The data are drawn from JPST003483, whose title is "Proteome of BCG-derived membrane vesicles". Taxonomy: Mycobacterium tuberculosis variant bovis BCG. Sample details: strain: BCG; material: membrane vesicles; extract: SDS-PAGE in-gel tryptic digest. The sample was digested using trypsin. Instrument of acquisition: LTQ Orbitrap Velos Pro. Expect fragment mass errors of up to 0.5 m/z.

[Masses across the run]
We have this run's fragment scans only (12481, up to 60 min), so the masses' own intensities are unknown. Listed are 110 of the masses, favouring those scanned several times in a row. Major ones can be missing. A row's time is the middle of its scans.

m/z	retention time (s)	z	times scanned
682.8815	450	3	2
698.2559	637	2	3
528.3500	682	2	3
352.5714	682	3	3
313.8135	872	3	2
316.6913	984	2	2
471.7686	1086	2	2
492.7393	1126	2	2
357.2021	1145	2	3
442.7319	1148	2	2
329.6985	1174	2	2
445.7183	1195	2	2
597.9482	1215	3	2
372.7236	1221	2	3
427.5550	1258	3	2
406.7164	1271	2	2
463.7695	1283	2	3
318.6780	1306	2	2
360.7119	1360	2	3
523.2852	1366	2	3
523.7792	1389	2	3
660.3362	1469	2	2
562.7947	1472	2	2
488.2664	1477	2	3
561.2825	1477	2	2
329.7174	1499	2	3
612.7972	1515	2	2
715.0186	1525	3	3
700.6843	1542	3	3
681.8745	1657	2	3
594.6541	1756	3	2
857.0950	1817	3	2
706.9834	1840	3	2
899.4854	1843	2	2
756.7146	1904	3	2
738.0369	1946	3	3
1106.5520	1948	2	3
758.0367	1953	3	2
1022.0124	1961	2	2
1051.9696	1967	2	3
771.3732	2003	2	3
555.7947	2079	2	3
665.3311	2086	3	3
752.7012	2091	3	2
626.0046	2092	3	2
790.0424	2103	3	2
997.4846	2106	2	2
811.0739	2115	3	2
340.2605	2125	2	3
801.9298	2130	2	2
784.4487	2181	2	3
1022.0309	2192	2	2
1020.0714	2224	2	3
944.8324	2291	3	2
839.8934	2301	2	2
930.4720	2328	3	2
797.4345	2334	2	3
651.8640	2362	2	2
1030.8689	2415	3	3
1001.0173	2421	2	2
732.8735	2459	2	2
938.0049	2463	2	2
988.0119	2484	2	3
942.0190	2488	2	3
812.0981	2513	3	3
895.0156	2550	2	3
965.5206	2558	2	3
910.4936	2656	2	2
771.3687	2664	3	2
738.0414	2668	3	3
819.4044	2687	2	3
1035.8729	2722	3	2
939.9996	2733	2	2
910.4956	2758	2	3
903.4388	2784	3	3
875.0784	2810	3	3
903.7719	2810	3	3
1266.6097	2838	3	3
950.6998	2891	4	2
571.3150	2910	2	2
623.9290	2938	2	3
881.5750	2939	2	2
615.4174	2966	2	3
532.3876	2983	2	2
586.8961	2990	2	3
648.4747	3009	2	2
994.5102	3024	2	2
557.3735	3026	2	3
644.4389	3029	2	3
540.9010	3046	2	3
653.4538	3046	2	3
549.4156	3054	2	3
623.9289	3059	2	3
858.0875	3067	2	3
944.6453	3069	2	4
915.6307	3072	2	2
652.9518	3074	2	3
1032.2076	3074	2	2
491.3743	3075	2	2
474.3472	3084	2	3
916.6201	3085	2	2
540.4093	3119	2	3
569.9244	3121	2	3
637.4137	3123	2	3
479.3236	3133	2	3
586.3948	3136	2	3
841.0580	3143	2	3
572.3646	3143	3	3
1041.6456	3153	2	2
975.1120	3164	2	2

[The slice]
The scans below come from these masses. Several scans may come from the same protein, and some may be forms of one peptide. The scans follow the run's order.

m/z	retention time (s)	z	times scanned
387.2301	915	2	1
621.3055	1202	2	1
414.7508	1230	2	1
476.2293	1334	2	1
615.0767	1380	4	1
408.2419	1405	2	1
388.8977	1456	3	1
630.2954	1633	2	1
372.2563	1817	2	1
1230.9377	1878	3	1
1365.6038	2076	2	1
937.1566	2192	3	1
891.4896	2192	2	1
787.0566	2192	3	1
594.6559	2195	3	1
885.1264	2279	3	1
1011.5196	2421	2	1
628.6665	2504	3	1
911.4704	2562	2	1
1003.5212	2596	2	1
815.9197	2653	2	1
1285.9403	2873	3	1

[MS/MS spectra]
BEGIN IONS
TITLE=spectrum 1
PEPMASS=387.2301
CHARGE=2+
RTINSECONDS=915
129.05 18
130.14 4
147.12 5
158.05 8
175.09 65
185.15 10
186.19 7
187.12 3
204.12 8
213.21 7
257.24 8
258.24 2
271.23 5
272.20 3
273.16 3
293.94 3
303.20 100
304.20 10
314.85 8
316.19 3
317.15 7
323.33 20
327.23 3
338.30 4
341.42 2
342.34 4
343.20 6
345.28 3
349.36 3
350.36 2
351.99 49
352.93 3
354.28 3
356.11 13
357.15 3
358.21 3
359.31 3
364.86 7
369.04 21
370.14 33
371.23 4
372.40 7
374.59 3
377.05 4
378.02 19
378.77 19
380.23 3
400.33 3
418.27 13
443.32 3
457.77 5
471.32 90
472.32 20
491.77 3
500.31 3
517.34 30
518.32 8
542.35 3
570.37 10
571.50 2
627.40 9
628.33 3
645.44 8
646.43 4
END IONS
Annotated peaks:
m/z 147.12: y1 +K
m/z 204.12: y2 +G
m/z 303.20: y3 +V
m/z 418.27: y4 +D
m/z 517.34: y5 +V
m/z 645.44: y6 +K
m/z 323.33: y6++
m/z 351.99: y7++ +G
m/z 129.05: b2 +AG
m/z 257.24: b3 +K
m/z 471.32: b5 +VD
m/z 570.37: b6 +V
m/z 627.40: b7 +G
m/z 400.33: y4-H2O
m/z 500.31: y5-NH3
m/z 338.30: b4-H2O
m/z 443.32: a5
m/z 472.32: b5 13C
m/z 518.32: y5 13C
m/z 571.50: b6 13C
m/z 646.43: y6 13C
Proposed peptide: AGKVDVGK - near certain
Protein: MinD/ParA family protein (DSJ38_13780, A0AB73YQG9)

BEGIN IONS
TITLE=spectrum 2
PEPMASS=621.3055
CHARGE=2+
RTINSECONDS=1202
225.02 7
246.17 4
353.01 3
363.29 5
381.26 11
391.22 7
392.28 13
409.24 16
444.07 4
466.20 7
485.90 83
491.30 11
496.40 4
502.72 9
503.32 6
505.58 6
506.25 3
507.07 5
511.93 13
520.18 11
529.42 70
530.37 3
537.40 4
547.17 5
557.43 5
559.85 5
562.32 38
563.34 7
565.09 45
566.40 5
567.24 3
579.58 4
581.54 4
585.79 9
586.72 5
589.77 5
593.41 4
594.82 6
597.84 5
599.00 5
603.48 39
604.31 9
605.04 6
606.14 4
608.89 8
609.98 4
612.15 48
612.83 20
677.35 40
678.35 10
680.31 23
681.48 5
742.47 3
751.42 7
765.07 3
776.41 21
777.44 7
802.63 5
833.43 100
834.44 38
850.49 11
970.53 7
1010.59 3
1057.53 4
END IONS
Annotated peaks:
m/z 392.28: y3 +C[Carbamidomethyl]GR
m/z 491.30: y4 +V
m/z 562.32: y5 +A
m/z 677.35: y6 +D
m/z 776.41: y7 +V
m/z 833.43: y8 +G
m/z 970.53: y9 +H
m/z 485.90: y9++
m/z 1057.53: y10 +S
m/z 529.42: y10++
m/z 565.09: y11++ +A
m/z 409.24: b4
m/z 466.20: b5 +G
m/z 680.31: b7 +VD
m/z 751.42: b8 +A
m/z 850.49: b9 +V
m/z 1010.59: b10 +C[Carbamidomethyl]
m/z 391.22: b4-H2O
m/z 381.26: a4
m/z 612.15: precursor-H2O++
m/z 563.34: y5 13C
m/z 678.35: y6 13C
m/z 681.48: b7 13C
m/z 777.44: y7 13C
m/z 834.44: y8 13C
Proposed peptide: LASHGVDAVC[Carbamidomethyl]GR - near certain
Protein: ESX-1 secretion system protein EccE1 (eccE1, P9WJE9)

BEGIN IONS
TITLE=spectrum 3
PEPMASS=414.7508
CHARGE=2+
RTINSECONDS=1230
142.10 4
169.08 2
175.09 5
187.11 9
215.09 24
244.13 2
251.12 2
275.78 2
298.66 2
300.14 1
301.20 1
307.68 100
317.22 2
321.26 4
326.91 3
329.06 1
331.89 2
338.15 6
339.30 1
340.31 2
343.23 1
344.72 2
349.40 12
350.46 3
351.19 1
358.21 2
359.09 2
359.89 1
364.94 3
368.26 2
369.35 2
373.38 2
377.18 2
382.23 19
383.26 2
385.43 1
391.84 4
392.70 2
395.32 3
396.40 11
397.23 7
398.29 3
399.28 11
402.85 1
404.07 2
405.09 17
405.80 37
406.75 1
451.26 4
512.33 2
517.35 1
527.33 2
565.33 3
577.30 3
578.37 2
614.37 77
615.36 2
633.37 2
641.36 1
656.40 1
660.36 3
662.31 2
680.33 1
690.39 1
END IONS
Annotated peaks: none made
Proposed peptide: unassigned

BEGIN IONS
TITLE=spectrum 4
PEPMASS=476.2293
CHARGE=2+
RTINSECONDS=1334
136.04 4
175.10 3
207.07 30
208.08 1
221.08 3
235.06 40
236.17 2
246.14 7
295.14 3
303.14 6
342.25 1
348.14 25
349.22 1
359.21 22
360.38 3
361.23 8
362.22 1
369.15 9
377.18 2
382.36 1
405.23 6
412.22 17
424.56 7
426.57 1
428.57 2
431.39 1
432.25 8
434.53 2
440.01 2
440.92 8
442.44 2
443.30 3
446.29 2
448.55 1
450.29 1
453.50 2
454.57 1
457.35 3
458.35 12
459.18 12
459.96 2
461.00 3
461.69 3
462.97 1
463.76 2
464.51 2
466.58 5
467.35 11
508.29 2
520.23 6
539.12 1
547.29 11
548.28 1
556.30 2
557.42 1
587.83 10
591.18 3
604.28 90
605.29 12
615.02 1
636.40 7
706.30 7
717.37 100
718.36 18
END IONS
Annotated peaks:
m/z 175.10: y1 +R
m/z 246.14: y2 +A
m/z 361.23: y3 +D
m/z 432.25: y4 +A
m/z 547.29: y5 +D
m/z 604.28: y6 +G
m/z 717.37: y7 +L
m/z 359.21: y7++
m/z 440.92: y8++ +Y
m/z 235.06: b2 +AY
m/z 348.14: b3 +L
m/z 405.23: b4 +G
m/z 520.23: b5 +D
m/z 591.18: b6 +A
m/z 706.30: b7 +D
m/z 207.07: a2
m/z 467.35: precursor-H2O++
m/z 136.04: imm. Y
m/z 362.22: y3 13C
m/z 548.28: y5 13C
m/z 605.29: y6 13C
m/z 718.36: y7 13C
Proposed peptide: AYLGDADAR - near certain
Protein: Alpha/beta hydrolase (nlhH_1, A0A045J0I3)

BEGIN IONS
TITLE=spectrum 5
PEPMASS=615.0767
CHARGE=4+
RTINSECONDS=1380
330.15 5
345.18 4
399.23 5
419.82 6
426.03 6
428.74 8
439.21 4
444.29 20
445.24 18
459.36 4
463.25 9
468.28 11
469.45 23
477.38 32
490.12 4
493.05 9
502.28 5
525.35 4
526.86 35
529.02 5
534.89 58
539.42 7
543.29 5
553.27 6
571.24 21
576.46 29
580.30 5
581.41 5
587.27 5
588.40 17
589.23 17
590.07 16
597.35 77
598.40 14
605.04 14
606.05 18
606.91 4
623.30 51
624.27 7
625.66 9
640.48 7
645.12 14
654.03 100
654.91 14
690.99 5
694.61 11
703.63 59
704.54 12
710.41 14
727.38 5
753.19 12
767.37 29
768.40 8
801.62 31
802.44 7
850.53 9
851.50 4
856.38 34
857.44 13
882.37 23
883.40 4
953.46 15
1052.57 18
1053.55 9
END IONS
Annotated peaks:
m/z 345.18: y3 +AVR
m/z 444.29: y4 +V
m/z 850.53: y8
m/z 539.42: y10++ +VK
m/z 625.66: y12++ +AT
m/z 654.03: y13++ +G
m/z 703.63: y14++ +V
m/z 469.45: y14+++
m/z 801.62: y16++ +PV
m/z 534.89: y16+++
m/z 553.27: b5
m/z 727.38: b7 +SS
m/z 856.38: b8 +E
m/z 428.74: b8++
m/z 953.46: b9 +P
m/z 477.38: b9++
m/z 1052.57: b10 +V
m/z 526.86: b10++
m/z 576.46: b11++ +V
m/z 605.04: b12++ +G
m/z 690.99: b14++ +AT
m/z 694.61: y14-H2O++
m/z 623.30: b6-NH3
m/z 710.41: b7-NH3
m/z 753.19: y15++ or y7
m/z 624.27: b6-NH3 13C
m/z 851.50: y8 13C
m/z 857.44: b8 13C
m/z 1053.55: b10 13C
Proposed peptide: RPPDSSSEPVVGATVKPGDHVAVR - near certain
Protein: ESX-1 secretion system protein EccE1 (eccE1, P9WJE9)

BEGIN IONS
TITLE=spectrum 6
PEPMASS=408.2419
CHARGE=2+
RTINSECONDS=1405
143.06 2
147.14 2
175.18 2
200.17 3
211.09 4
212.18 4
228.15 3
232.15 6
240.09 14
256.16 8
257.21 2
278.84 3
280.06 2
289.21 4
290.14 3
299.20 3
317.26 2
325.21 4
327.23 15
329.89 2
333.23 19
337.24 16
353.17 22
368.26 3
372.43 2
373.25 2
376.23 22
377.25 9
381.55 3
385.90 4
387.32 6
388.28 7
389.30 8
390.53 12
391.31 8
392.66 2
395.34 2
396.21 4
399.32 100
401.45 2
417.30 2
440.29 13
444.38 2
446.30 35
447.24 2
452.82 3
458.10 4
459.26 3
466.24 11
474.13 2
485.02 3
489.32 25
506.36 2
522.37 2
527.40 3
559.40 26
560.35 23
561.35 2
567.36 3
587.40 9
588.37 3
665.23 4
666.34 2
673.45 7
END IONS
Annotated peaks:
m/z 175.18: y1 +R
m/z 289.21: y2 +N
m/z 376.23: y3 +S
m/z 489.32: y4 +L
m/z 560.35: y5 +A
m/z 673.45: y6 +L
m/z 337.24: y6++
m/z 143.06: b2 +AA
m/z 256.16: b3 +L
m/z 327.23: b4 +A
m/z 440.29: b5 +L
m/z 527.40: b6 +S
m/z 228.15: a3
m/z 299.20: a4
m/z 399.32: precursor-H2O++
m/z 561.35: y5 13C
Proposed peptide: AALALSNR - near certain
Protein: Alpha/beta hydrolase (nlhH_1, A0A045J0I3)

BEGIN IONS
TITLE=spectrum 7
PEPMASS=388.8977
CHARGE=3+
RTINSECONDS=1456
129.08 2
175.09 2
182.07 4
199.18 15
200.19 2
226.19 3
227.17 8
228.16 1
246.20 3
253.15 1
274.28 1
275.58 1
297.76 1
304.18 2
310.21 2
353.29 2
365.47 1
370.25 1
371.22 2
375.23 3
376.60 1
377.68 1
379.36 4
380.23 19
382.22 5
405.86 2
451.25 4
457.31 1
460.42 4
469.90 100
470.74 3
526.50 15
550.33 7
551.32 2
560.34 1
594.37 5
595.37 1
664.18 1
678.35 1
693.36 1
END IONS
Annotated peaks:
m/z 246.20: y2 +VK
m/z 375.23: y3 +E
m/z 405.86: y7++
m/z 469.90: y9++ +GA
m/z 526.50: y10++ +I
m/z 227.17: b2 +LI
m/z 460.42: b9++
m/z 451.25: b9-H2O++
m/z 199.18: a2
Proposed peptide: LIGAHIGQEVK - near certain
Protein: ESX-1 secretion system protein EccE1 (eccE1, P9WJE9)

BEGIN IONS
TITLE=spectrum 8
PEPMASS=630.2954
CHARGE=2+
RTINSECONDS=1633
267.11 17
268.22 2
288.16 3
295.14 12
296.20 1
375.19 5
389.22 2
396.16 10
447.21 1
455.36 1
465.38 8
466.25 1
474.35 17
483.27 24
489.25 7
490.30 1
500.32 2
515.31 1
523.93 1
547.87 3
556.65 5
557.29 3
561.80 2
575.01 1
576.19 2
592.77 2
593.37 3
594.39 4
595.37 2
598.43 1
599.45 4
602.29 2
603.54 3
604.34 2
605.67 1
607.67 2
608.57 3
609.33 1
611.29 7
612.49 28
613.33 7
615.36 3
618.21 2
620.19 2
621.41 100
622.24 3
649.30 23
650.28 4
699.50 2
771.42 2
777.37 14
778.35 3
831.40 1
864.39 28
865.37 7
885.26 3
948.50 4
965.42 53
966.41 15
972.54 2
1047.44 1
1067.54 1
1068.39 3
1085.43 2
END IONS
Annotated peaks:
m/z 288.16: y2 +LR
m/z 375.19: y3 +S
m/z 489.25: y4 +N
m/z 649.30: y5 +C[Carbamidomethyl]
m/z 777.37: y6 +Q
m/z 389.22: y6++
m/z 864.39: y7 +S
m/z 965.42: y8 +T
m/z 295.14: b2 +FF
m/z 396.16: b3 +T
m/z 483.27: b4 +S
m/z 611.29: b5 +Q
m/z 771.42: b6 +C[Carbamidomethyl]
m/z 885.26: b7 +N
m/z 1085.43: b9 +SL
m/z 948.50: y8-NH3
m/z 474.35: y8-H2O++
m/z 593.37: b5-H2O
m/z 594.39: b5-NH3
m/z 1068.39: b9-NH3
m/z 267.11: a2
m/z 621.41: precursor-H2O++
m/z 490.30: y4 13C
m/z 650.28: y5 13C
m/z 778.35: y6 13C
m/z 865.37: y7 13C
m/z 966.41: y8 13C
Proposed peptide: FFTSQC[Carbamidomethyl]NSLR - near certain
Protein: Alpha/beta hydrolase (nlhH_1, A0A045J0I3)

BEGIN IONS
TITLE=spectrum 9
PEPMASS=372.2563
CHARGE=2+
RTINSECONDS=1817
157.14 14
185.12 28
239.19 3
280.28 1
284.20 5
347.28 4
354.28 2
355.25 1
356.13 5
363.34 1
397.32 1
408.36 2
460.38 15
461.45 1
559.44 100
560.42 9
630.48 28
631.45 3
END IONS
Annotated peaks:
m/z 347.28: y3 +SLK
m/z 460.38: y4 +L
m/z 559.44: y5 +V
m/z 630.48: y6 +A
m/z 185.12: b2 +IA
m/z 284.20: b3 +V
m/z 397.32: b4 +L
m/z 157.14: a2
m/z 461.45: y4 13C
m/z 560.42: y5 13C
m/z 631.45: y6 13C
Proposed peptide: IAVLSLK - near certain
Protein: MinD/ParA family protein (DSJ38_13780, A0AB73YQG9)

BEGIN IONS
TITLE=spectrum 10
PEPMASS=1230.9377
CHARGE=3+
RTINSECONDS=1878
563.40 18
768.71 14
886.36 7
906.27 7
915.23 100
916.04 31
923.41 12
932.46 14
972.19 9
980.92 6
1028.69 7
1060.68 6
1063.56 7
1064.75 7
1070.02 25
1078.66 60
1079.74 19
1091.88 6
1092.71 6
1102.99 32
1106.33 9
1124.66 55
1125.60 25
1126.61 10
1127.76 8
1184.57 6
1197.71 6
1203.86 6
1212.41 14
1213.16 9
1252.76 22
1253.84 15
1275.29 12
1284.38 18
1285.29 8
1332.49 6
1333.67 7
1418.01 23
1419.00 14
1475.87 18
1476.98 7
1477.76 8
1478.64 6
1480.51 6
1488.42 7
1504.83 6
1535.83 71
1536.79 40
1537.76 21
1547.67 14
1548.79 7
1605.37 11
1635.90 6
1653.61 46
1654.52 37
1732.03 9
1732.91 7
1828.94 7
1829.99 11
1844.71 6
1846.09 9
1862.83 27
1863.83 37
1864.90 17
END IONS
Annotated peaks:
m/z 1124.66: y12
m/z 1535.83: y17
m/z 768.71: y17++
m/z 1732.03: y19 +PV
m/z 1828.94: y20 +P
m/z 915.23: y20++
m/z 1184.57: y25++
m/z 1418.01: y30++
m/z 1547.67: y33++ +SGN[Deamidated]
m/z 1653.61: y35++ +PD
m/z 1102.99: y35+++
m/z 1862.83: b20
m/z 1078.66: b23++ +PPV
m/z 1284.38: b28++
m/z 1333.67: y15-H2O
m/z 906.27: y20-H2O++
m/z 1504.83: b17-H2O
m/z 1275.29: b28-H2O++
m/z 886.36: a11
m/z 923.41: b20-H2O++ or b20-NH3++
m/z 1252.76: y14 or y26++
m/z 1125.60: y12 13C
m/z 1536.79: y17 13C
m/z 1732.91: y19 13C
m/z 1863.83: b20 13C
Proposed peptide: TGVGAPDSGN[Deamidated]GGTDHPTVQLPPVPSVGAPPAAAGGETPTR - toss-up or TGVGAPDSGNGGTDHPTVQ[Deamidated]LPPVPSVGAPPAAAGGETPTR - long shot
Protein: MinD/ParA family protein (DSJ38_13780, A0AB73YQG9), if the peptide is right

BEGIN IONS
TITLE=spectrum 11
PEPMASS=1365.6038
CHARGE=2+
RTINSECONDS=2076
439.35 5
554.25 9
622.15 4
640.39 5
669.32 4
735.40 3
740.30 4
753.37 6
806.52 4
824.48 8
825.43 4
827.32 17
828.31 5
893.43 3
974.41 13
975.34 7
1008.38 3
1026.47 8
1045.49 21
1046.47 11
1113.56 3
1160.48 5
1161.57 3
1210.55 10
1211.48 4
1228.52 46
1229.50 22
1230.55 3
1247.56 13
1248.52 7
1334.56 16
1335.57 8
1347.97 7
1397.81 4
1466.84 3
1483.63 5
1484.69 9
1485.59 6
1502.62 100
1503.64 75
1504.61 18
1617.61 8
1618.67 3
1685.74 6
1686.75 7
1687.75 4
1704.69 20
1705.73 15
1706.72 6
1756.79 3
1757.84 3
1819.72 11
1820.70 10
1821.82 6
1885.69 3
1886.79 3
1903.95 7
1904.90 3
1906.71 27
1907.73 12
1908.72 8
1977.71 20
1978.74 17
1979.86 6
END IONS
Annotated peaks:
m/z 439.35: y3 +YTR
m/z 554.25: y4 +D
m/z 669.32: y5 +D
m/z 740.30: y6 +A
m/z 827.32: y7 +S
m/z 974.41: y8 +F
m/z 1045.49: y9 +A
m/z 1160.48: y10 +D
m/z 1247.56: y11 +S
m/z 1334.56: y12 +S
m/z 1502.62: y14 +PA
m/z 1617.61: y15 +D
m/z 1704.69: y16 +S
m/z 1819.72: y17 +D
m/z 1906.71: y18 +S
m/z 1977.71: y19 +A
m/z 640.39: b7
m/z 753.37: b8 +L
m/z 824.48: b9 +A
m/z 1026.47: b11 +SD
m/z 1113.56: b12 +S
m/z 1228.52: b13 +D
m/z 1483.63: b16 +PAS
m/z 1685.74: b18 +SD
m/z 1756.79: b19 +A
m/z 1903.95: b20 +F
m/z 1484.69: y14-H2O
m/z 1686.75: y16-H2O
m/z 735.40: b8-H2O
m/z 806.52: b9-H2O
m/z 893.43: b10-H2O
m/z 1008.38: b11-H2O
m/z 1210.55: b13-H2O
m/z 1885.69: b20-H2O
m/z 825.43: b9 13C
m/z 828.31: y7 13C
m/z 975.34: y8 13C
m/z 1046.47: y9 13C
m/z 1161.57: y10 13C
m/z 1211.48: b13-H2O 13C
m/z 1248.52: y11 13C
m/z 1335.57: y12 13C
m/z 1503.64: y14 13C
m/z 1618.67: y15 13C
m/z 1705.73: y16 13C
m/z 1757.84: b19 13C
m/z 1820.70: y17 13C
m/z 1886.79: b20-H2O 13C
m/z 1904.90: b20 13C
m/z 1907.73: y18 13C
m/z 1978.74: y19 13C
Proposed peptide: GPSGLEVLASDSDPASSDAFSADDYTR - near certain
Protein: MinD/ParA family protein (DSJ38_13780, A0AB73YQG9)

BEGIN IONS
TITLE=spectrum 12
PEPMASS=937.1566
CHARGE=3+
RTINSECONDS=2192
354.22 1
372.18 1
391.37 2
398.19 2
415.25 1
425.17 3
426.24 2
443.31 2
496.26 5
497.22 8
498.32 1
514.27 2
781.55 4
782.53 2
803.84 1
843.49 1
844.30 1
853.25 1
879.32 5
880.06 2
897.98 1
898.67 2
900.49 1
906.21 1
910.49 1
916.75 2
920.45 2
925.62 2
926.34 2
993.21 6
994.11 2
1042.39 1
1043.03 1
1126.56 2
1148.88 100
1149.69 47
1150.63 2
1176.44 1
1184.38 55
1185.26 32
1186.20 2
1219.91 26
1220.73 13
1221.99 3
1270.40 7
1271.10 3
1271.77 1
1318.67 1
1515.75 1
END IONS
Annotated peaks:
m/z 781.55: y7
m/z 391.37: y7++
m/z 993.21: y18++
m/z 1148.88: y21++ +PDV
m/z 1184.38: y22++ +A
m/z 1219.91: y23++ +A
m/z 1270.40: y24++ +T
m/z 425.17: b5-H2O
m/z 496.26: b6-H2O
m/z 497.22: b6-NH3
m/z 782.53: y7 13C
Proposed peptide: VGNTAAPDVVSLYQQVIGTDPAPANRR - very likely
Protein: ESX-1 secretion system protein EccE1 (eccE1, P9WJE9)

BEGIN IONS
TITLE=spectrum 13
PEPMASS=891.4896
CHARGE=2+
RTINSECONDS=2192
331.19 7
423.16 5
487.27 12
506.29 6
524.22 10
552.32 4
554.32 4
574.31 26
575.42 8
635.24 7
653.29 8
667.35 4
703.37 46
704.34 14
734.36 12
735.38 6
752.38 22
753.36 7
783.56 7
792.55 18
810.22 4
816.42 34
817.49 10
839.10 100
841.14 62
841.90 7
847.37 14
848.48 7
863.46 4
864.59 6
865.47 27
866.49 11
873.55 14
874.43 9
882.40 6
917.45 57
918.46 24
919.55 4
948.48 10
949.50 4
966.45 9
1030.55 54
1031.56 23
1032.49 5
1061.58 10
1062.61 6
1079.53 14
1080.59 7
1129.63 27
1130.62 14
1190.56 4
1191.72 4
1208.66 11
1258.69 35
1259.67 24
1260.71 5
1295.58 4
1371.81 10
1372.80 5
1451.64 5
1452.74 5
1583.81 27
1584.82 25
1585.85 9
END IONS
Annotated peaks:
m/z 331.19: y3 +GVR
m/z 487.27: y5 +GV
m/z 574.31: y6 +S
m/z 703.37: y7 +E
m/z 816.42: y8 +L
m/z 917.45: y9 +T
m/z 1030.55: y10 +L
m/z 1129.63: y11 +V
m/z 1258.69: y12 +E
m/z 1371.81: y13 +I
m/z 1583.81: y15 +PD
m/z 792.55: y15++
m/z 841.14: y16++ +P
m/z 524.22: b5
m/z 653.29: b6 +E
m/z 752.38: b7 +V
m/z 865.47: b8 +L
m/z 966.45: b9 +T
m/z 1079.53: b10 +L
m/z 1208.66: b11 +E
m/z 1295.58: b12 +S
m/z 1451.64: b14 +GV
m/z 783.56: y15-H2O++
m/z 506.29: b5-H2O
m/z 635.24: b6-H2O
m/z 734.36: b7-H2O
m/z 847.37: b8-H2O
m/z 948.48: b9-H2O
m/z 1061.58: b10-H2O
m/z 1190.56: b11-H2O
m/z 882.40: precursor-H2O++
m/z 575.42: y6 13C
m/z 704.34: y7 13C
m/z 735.38: b7-H2O 13C
m/z 753.36: b7 13C
m/z 817.49: y8 13C
m/z 848.48: b8-H2O 13C
m/z 866.49: b8 13C
m/z 918.46: y9 13C
m/z 1031.56: y10 13C
m/z 1062.61: b10-H2O 13C
m/z 1080.59: b10 13C
m/z 1130.62: y11 13C
m/z 1259.67: y12 13C
m/z 1372.80: y13 13C
m/z 1452.74: b14 13C
m/z 1584.82: y15 13C
Proposed peptide: TPPDIEVLTLESGVGVR - near certain
Protein: Alpha/beta hydrolase (nlhH_1, A0A045J0I3)

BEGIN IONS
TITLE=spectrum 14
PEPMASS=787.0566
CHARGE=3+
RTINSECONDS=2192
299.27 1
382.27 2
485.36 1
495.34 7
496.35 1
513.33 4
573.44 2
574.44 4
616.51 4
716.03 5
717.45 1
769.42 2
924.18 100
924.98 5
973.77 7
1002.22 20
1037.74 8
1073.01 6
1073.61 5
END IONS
Annotated peaks:
m/z 924.18: y16++
m/z 616.51: y16+++
m/z 973.77: y17++ +V
m/z 1002.22: y18++ +G
m/z 1037.74: y19++ +A
m/z 1073.01: y20++ +A
m/z 716.03: y20+++
m/z 513.33: b6
m/z 495.34: b6-H2O
m/z 496.35: b6-H2O 13C
Proposed peptide: LTAAGVPC[Carbamidomethyl]QVEVVEGAFHGFDR - toss-up
Protein: Alpha/beta hydrolase (nlhH_1, A0A045J0I3), if the peptide is right

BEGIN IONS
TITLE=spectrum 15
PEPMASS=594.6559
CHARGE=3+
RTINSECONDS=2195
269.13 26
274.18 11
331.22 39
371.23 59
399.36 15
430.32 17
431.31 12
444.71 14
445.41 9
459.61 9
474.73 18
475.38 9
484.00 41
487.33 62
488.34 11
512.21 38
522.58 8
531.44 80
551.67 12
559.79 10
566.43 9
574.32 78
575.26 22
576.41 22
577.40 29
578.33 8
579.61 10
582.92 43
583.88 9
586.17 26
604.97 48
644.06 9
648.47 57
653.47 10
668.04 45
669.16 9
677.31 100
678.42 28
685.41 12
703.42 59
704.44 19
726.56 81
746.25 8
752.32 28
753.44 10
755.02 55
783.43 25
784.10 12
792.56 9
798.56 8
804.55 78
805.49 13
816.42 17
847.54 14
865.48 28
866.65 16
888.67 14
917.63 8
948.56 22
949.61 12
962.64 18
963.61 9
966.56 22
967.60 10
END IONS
Same neutral mass as scan 13, at another charge and at about the same time. Recurring here: scan 13's b9, y3, y5, y6, y7, y8, y9 and y15++.
Annotated peaks:
m/z 274.18: y2 +VR
m/z 331.22: y3 +G
m/z 430.32: y4 +V
m/z 487.33: y5 +G
m/z 574.32: y6 +S
m/z 703.42: y7 +E
m/z 816.42: y8 +L
m/z 917.63: y9 +T
m/z 459.61: y9++
m/z 792.56: y15++
m/z 752.32: b7
m/z 865.48: b8 +L
m/z 966.56: b9 +T
m/z 484.00: b9++
m/z 604.97: b11++ +LE
m/z 648.47: b12++ +S
m/z 726.56: b14++ +GV
m/z 755.02: b15++ +G
m/z 804.55: b16++ +V
m/z 685.41: y7-H2O
m/z 948.56: b9-H2O
m/z 531.44: b10-H2O++
m/z 668.04: b13-H2O++
m/z 488.34: y5 13C
m/z 575.26: y6 13C
m/z 704.44: y7 13C
m/z 753.44: b7 13C
m/z 866.65: b8 13C
m/z 949.61: b9-H2O 13C
m/z 967.60: b9 13C
Proposed peptide: TPPDIEVLTLESGVGVR - very likely
Protein: Alpha/beta hydrolase (nlhH_1, A0A045J0I3)

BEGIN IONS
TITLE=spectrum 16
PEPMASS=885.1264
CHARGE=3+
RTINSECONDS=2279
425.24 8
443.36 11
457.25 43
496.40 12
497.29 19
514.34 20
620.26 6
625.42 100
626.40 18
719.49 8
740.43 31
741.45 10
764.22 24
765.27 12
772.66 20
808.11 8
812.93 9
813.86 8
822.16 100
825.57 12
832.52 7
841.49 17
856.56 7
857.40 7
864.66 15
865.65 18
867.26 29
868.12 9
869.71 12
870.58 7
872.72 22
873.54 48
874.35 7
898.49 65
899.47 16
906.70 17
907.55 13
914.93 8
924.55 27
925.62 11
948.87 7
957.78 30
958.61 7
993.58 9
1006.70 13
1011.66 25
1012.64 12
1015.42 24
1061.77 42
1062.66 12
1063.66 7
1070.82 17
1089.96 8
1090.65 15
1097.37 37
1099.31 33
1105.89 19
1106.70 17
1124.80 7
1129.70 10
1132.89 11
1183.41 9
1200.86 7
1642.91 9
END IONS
Compared with scan 12, the neutral mass is about 156.09 Da lighter. Moved by the same mass, divided by the ion's charge: that scan's y7 to 625.42 (y6 here), y18++ to 914.93 (y17++ here), y21++ to 1070.82 (y20++ here).
Annotated peaks:
m/z 457.25: y4
m/z 625.42: y6 +PA
m/z 740.43: y7 +D
m/z 841.49: y8 +T
m/z 898.49: y9 +G
m/z 865.65: y16++
m/z 914.93: y17++ +V
m/z 1070.82: y20++ +PDV
m/z 443.36: b5
m/z 514.34: b6 +A
m/z 825.57: b9 +PDV
m/z 924.55: b10 +V
m/z 1124.80: b12 +SL
m/z 772.66: b15++ +YQQ
m/z 957.78: b19++
m/z 1015.42: b20++ +D
m/z 1099.31: b22++ +PA
m/z 856.56: y16-H2O++
m/z 1061.77: y20-H2O++
m/z 1097.37: y21-H2O++
m/z 1132.89: y22-H2O++
m/z 425.24: b5-H2O
m/z 496.40: b6-H2O
m/z 497.29: b6-NH3
m/z 869.71: b17-H2O++
m/z 812.93: b16-H2O++ or y15-H2O++
m/z 822.16: y15++ or b16++
m/z 993.58: b11-H2O or y10-H2O
m/z 1011.66: y10 or b11
m/z 1183.41: b24++ or y23-H2O++
m/z 1642.91: y15 or b16
m/z 626.40: y6 13C
m/z 741.45: y7 13C
m/z 899.47: y9 13C
m/z 925.62: b10 13C
Proposed peptide: VGNTAAPDVVSLYQQVIGTDPAPANR - near certain
Protein: ESX-1 secretion system protein EccE1 (eccE1, P9WJE9)

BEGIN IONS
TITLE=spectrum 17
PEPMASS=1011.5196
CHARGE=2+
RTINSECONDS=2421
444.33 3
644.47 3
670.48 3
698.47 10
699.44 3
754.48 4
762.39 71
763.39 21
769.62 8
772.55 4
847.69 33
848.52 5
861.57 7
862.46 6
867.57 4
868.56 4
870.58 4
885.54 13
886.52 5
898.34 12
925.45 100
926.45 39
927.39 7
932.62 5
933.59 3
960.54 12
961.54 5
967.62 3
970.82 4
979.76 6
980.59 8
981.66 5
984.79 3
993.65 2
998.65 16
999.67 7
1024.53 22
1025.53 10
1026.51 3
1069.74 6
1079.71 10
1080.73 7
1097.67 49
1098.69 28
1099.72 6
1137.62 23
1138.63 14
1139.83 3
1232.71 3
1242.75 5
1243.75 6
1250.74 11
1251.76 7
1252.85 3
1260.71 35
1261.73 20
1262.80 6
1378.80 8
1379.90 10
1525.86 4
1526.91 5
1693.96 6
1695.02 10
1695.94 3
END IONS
Annotated peaks:
m/z 762.39: y6
m/z 925.45: y7 +Y
m/z 1024.53: y8 +V
m/z 1137.62: y9 +L
m/z 1250.74: y10 +L
m/z 1378.80: y11 +Q
m/z 1525.86: y12 +F
m/z 1693.96: y14 +PA
m/z 847.69: y14++
m/z 898.34: y15++ +T
m/z 644.47: b7
m/z 772.55: b8 +Q
m/z 885.54: b9 +L
m/z 998.65: b10 +L
m/z 1097.67: b11 +V
m/z 1260.71: b12 +Y
m/z 754.48: b8-H2O
m/z 867.57: b9-H2O
m/z 980.59: b10-H2O
m/z 1079.71: b11-H2O
m/z 1242.75: b12-H2O
m/z 1243.75: b12-NH3
m/z 1069.74: a11
m/z 763.39: y6 13C
m/z 886.52: b9 13C
m/z 926.45: y7 13C
m/z 999.67: b10 13C
m/z 1025.53: y8 13C
m/z 1098.69: b11 13C
m/z 1138.63: y9 13C
m/z 1251.76: y10 13C
m/z 1261.73: b12 13C
Proposed peptide: GGITPAFQLLVYPM[Oxidation]LDDR - near certain
Protein: Alpha/beta hydrolase (nlhH_1, A0A045J0I3)

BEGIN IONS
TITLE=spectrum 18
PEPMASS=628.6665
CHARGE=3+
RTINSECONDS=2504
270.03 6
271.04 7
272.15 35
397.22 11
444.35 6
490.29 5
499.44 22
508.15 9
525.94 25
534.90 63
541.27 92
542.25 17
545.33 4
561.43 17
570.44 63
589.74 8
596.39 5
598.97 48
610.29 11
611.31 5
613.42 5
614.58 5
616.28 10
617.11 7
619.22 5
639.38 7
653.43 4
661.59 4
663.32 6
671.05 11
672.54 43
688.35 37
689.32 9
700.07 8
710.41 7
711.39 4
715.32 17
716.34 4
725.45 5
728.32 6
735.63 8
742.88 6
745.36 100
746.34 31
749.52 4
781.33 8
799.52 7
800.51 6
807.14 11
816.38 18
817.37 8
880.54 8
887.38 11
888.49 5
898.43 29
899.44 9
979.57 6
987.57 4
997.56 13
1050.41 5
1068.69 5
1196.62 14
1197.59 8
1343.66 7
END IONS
Annotated peaks:
m/z 272.15: y2 +PR
m/z 541.27: y5 +PGD
m/z 271.04: y5++
m/z 688.35: y6 +F
m/z 745.36: y7 +G
m/z 816.38: y8 +A
m/z 887.38: y9 +A
m/z 671.05: y14++
m/z 735.63: y15++ +E
m/z 799.52: b8
m/z 898.43: b9 +V
m/z 997.56: b10 +V
m/z 499.44: b10++
m/z 1068.69: b11 +A
m/z 534.90: b11++
m/z 570.44: b12++ +A
m/z 1196.62: b13 +G
m/z 598.97: b13++
m/z 1343.66: b14 +F
m/z 672.54: b14++
m/z 749.52: b16++ +PG
m/z 807.14: b17++ +D
m/z 397.22: b4-H2O
m/z 639.38: b6-H2O
m/z 710.41: b7-H2O
m/z 781.33: b8-H2O
m/z 880.54: b9-H2O
m/z 979.57: b10-H2O
m/z 490.29: b10-H2O++
m/z 525.94: b11-H2O++
m/z 561.43: b12-H2O++
m/z 589.74: b13-H2O++
m/z 663.32: b14-H2O++
m/z 542.25: y5 13C
m/z 689.32: y6 13C
m/z 711.39: b7-H2O 13C
m/z 746.34: y7 13C
m/z 817.37: y8 13C
m/z 888.49: y9 13C
m/z 899.44: b9 13C
m/z 1197.59: b13 13C
Proposed peptide: EALTELAAVVAAGFPGDPR - near certain
Protein: MinD/ParA family protein (DSJ38_13780, A0AB73YQG9)

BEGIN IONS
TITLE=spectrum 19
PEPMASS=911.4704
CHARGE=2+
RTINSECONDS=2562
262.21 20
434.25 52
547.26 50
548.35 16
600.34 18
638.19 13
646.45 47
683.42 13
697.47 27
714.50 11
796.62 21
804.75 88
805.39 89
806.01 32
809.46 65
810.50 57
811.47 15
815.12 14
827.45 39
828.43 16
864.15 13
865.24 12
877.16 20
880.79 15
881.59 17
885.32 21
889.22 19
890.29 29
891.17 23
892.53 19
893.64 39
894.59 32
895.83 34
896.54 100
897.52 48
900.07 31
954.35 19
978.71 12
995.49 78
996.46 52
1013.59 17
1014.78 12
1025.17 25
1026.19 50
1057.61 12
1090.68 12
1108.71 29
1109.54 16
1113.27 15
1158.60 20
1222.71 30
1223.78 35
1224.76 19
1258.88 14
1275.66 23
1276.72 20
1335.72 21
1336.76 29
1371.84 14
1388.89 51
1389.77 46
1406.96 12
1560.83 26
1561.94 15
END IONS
Annotated peaks:
m/z 262.21: y2 +SR
m/z 434.25: y4 +GD
m/z 547.26: y5 +L
m/z 646.45: y6 +V
m/z 809.46: y7 +Y
m/z 896.54: y8 +S
m/z 995.49: y9 +V
m/z 1108.71: y10 +L
m/z 1222.71: y11 +N
m/z 1335.72: y12 +L
m/z 1406.96: y13 +A
m/z 600.34: b6
m/z 714.50: b7 +N
m/z 827.45: b8 +L
m/z 1013.59: b10 +VS
m/z 1275.66: b12 +YV
m/z 1388.89: b13 +L
m/z 1560.83: b15 +GD
m/z 1090.68: y10-H2O
m/z 697.47: b7-NH3
m/z 1158.60: b11-H2O
m/z 1371.84: b13-NH3
m/z 548.35: y5 13C
m/z 828.43: b8 13C
m/z 897.52: y8 13C
m/z 996.46: y9 13C
m/z 1014.78: b10 13C
m/z 1109.54: y10 13C
m/z 1276.72: b12 13C
m/z 1389.77: b13 13C
m/z 1561.94: b15 13C
Proposed peptide: NATEALNLVSYVLGDSR - near certain
Protein: Probable cysteine desulfurase (csd, P9WQ69)

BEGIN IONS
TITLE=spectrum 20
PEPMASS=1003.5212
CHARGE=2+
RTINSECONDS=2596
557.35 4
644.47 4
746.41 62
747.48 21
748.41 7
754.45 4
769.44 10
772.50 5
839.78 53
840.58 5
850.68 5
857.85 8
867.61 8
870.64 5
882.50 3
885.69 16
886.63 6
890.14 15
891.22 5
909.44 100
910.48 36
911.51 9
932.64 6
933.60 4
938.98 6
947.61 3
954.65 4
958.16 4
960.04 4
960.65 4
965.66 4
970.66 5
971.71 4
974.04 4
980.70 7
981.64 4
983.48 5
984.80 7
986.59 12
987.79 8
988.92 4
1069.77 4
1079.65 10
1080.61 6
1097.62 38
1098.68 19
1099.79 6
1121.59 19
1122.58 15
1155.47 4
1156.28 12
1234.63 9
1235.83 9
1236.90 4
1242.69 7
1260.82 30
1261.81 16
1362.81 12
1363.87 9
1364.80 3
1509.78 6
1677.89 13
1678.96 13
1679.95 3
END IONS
Compared with scan 17, this peptide measures about 16.00 Da lighter. Recurring here: scan 17's b7, b8, b9, b11 and b12. Shifted by that mass: scan 17's y6 to 746.41, y7 to 909.44, y9 to 1121.59, y10 to 1234.63, y11 to 1362.81.
Annotated peaks:
m/z 746.41: y6
m/z 909.44: y7 +Y
m/z 1121.59: y9 +LV
m/z 1234.63: y10 +L
m/z 1362.81: y11 +Q
m/z 1509.78: y12 +F
m/z 1677.89: y14 +PA
m/z 839.78: y14++
m/z 890.14: y15++ +T
m/z 644.47: b7
m/z 772.50: b8 +Q
m/z 885.69: b9 +L
m/z 1097.62: b11 +LV
m/z 1260.82: b12 +Y
m/z 754.45: b8-H2O
m/z 867.61: b9-H2O
m/z 980.70: b10-H2O
m/z 1079.65: b11-H2O
m/z 1242.69: b12-H2O
m/z 970.66: a10
m/z 747.48: y6 13C
m/z 886.63: b9 13C
m/z 910.48: y7 13C
m/z 1098.68: b11 13C
m/z 1122.58: y9 13C
m/z 1261.81: b12 13C
m/z 1363.87: y11 13C
m/z 1678.96: y14 13C
Proposed peptide: GGITPAFQLLVYPMLDDR - very likely
Protein: Alpha/beta hydrolase (nlhH_1, A0A045J0I3)

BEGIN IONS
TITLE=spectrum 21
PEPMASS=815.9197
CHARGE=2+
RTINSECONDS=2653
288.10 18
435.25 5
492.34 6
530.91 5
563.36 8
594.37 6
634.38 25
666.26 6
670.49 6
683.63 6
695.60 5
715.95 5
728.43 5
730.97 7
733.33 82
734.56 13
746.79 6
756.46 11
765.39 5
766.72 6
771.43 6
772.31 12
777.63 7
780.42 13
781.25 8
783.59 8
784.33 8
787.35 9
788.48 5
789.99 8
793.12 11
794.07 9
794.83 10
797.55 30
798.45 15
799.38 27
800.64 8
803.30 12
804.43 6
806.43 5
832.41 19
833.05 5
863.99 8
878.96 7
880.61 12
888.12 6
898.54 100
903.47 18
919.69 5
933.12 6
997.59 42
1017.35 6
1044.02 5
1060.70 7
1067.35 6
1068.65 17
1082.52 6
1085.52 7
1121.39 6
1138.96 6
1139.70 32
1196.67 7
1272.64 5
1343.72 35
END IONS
Compared with scan 18, this peptide measures about 253.15 Da lighter. The peaks in common include that scan's b8, b9, b10, b11, b13 and b14. Moved by the same mass: that scan's y5 to 288.10 (y3 here), y6 to 435.25 (y4 here), y7 to 492.34 (y5 here), y8 to 563.36 (y6 here), y9 to 634.38 (y7 here).
Annotated peaks:
m/z 288.10: y3 +PGD
m/z 435.25: y4 +F
m/z 492.34: y5 +G
m/z 563.36: y6 +A
m/z 634.38: y7 +A
m/z 733.33: y8 +V
m/z 832.41: y9 +V
m/z 903.47: y10 +A
m/z 728.43: b7
m/z 799.38: b8 +A
m/z 898.54: b9 +V
m/z 997.59: b10 +V
m/z 1068.65: b11 +A
m/z 1139.70: b12 +A
m/z 1196.67: b13 +G
m/z 1343.72: b14 +F
m/z 880.61: b9-H2O
m/z 771.43: a8
Proposed peptide: EALTELAAVVAAGFPGD - near certain
Protein: MinD/ParA family protein (DSJ38_13780, A0AB73YQG9)

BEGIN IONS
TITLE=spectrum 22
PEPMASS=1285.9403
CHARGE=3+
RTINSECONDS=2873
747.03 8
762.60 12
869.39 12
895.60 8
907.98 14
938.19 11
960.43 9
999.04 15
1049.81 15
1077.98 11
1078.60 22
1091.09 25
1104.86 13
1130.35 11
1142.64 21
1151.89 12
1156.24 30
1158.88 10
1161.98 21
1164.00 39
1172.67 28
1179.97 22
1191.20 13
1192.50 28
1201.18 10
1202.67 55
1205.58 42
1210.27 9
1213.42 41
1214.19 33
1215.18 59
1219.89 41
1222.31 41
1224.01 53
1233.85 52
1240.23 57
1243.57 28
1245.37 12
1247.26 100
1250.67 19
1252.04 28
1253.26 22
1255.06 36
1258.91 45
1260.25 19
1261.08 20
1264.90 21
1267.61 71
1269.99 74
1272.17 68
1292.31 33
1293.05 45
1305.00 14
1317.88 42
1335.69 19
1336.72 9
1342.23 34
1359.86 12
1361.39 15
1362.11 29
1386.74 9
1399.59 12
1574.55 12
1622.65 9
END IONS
Annotated peaks: none made
Proposed peptide: not identified

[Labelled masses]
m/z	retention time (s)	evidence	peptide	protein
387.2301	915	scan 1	AGKVDVGK	MinD/ParA family protein (A0AB73YQG9)
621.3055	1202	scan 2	LASHGVDAVC[Carbamidomethyl]GR	eccE1
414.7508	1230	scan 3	no label	-
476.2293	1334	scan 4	AYLGDADAR	Alpha/beta hydrolase (A0A045J0I3)
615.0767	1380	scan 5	RPPDSSSEPVVGATVKPGDHVAVR	eccE1
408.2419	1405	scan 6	AALALSNR	Alpha/beta hydrolase (A0A045J0I3)
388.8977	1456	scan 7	LIGAHIGQEVK	eccE1
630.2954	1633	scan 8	FFTSQC[Carbamidomethyl]NSLR	Alpha/beta hydrolase (A0A045J0I3)
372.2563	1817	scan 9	IAVLSLK	MinD/ParA family protein (A0AB73YQG9)
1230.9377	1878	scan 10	TGVGAPDSGN[Deamidated]GGTDHPTVQLPPVPSVGAPPAAAGGETPTR (only a guess)	MinD/ParA family protein (A0AB73YQG9), if the peptide is right
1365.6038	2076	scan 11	GPSGLEVLASDSDPASSDAFSADDYTR	MinD/ParA family protein (A0AB73YQG9)
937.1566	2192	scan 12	VGNTAAPDVVSLYQQVIGTDPAPANRR	eccE1
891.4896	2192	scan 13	TPPDIEVLTLESGVGVR	Alpha/beta hydrolase (A0A045J0I3)
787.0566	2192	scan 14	LTAAGVPC[Carbamidomethyl]QVEVVEGAFHGFDR (uncertain)	Alpha/beta hydrolase (A0A045J0I3), if the peptide is right
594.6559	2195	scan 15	TPPDIEVLTLESGVGVR	Alpha/beta hydrolase (A0A045J0I3)
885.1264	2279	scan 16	VGNTAAPDVVSLYQQVIGTDPAPANR	eccE1
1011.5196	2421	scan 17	GGITPAFQLLVYPM[Oxidation]LDDR	Alpha/beta hydrolase (A0A045J0I3)
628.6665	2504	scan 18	EALTELAAVVAAGFPGDPR	MinD/ParA family protein (A0AB73YQG9)
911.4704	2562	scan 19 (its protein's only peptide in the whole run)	NATEALNLVSYVLGDSR	csd (rests on one peptide)
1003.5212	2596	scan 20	GGITPAFQLLVYPMLDDR	Alpha/beta hydrolase (A0A045J0I3)
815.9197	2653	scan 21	EALTELAAVVAAGFPGD	MinD/ParA family protein (A0AB73YQG9)
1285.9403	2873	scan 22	no label	-

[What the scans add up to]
- Scans 1, 9, 11, 18 and 21: 5 peptides of MinD/ParA family protein (DSJ38_13780, A0AB73YQG9). These scans cover residues 153-159, 230-256, 335-342 and 380-398 of its 405 residues. Scan 10 may belong here too.
- Scans 2, 5, 7, 12 and 16: 5 peptides of ESX-1 secretion system protein EccE1 (eccE1, P9WJE9). These scans cover residues 73-96, 156-182, 223-234 and 399-409 of its 462 residues.
- Scans 4, 6, 8, 13, 15, 17 and 20: 5 peptides of Alpha/beta hydrolase (nlhH_1, A0A045J0I3). These scans cover residues 44-60, 166-183, 207-215 and 284-301 of its 302 residues. Scan 14 may belong here too.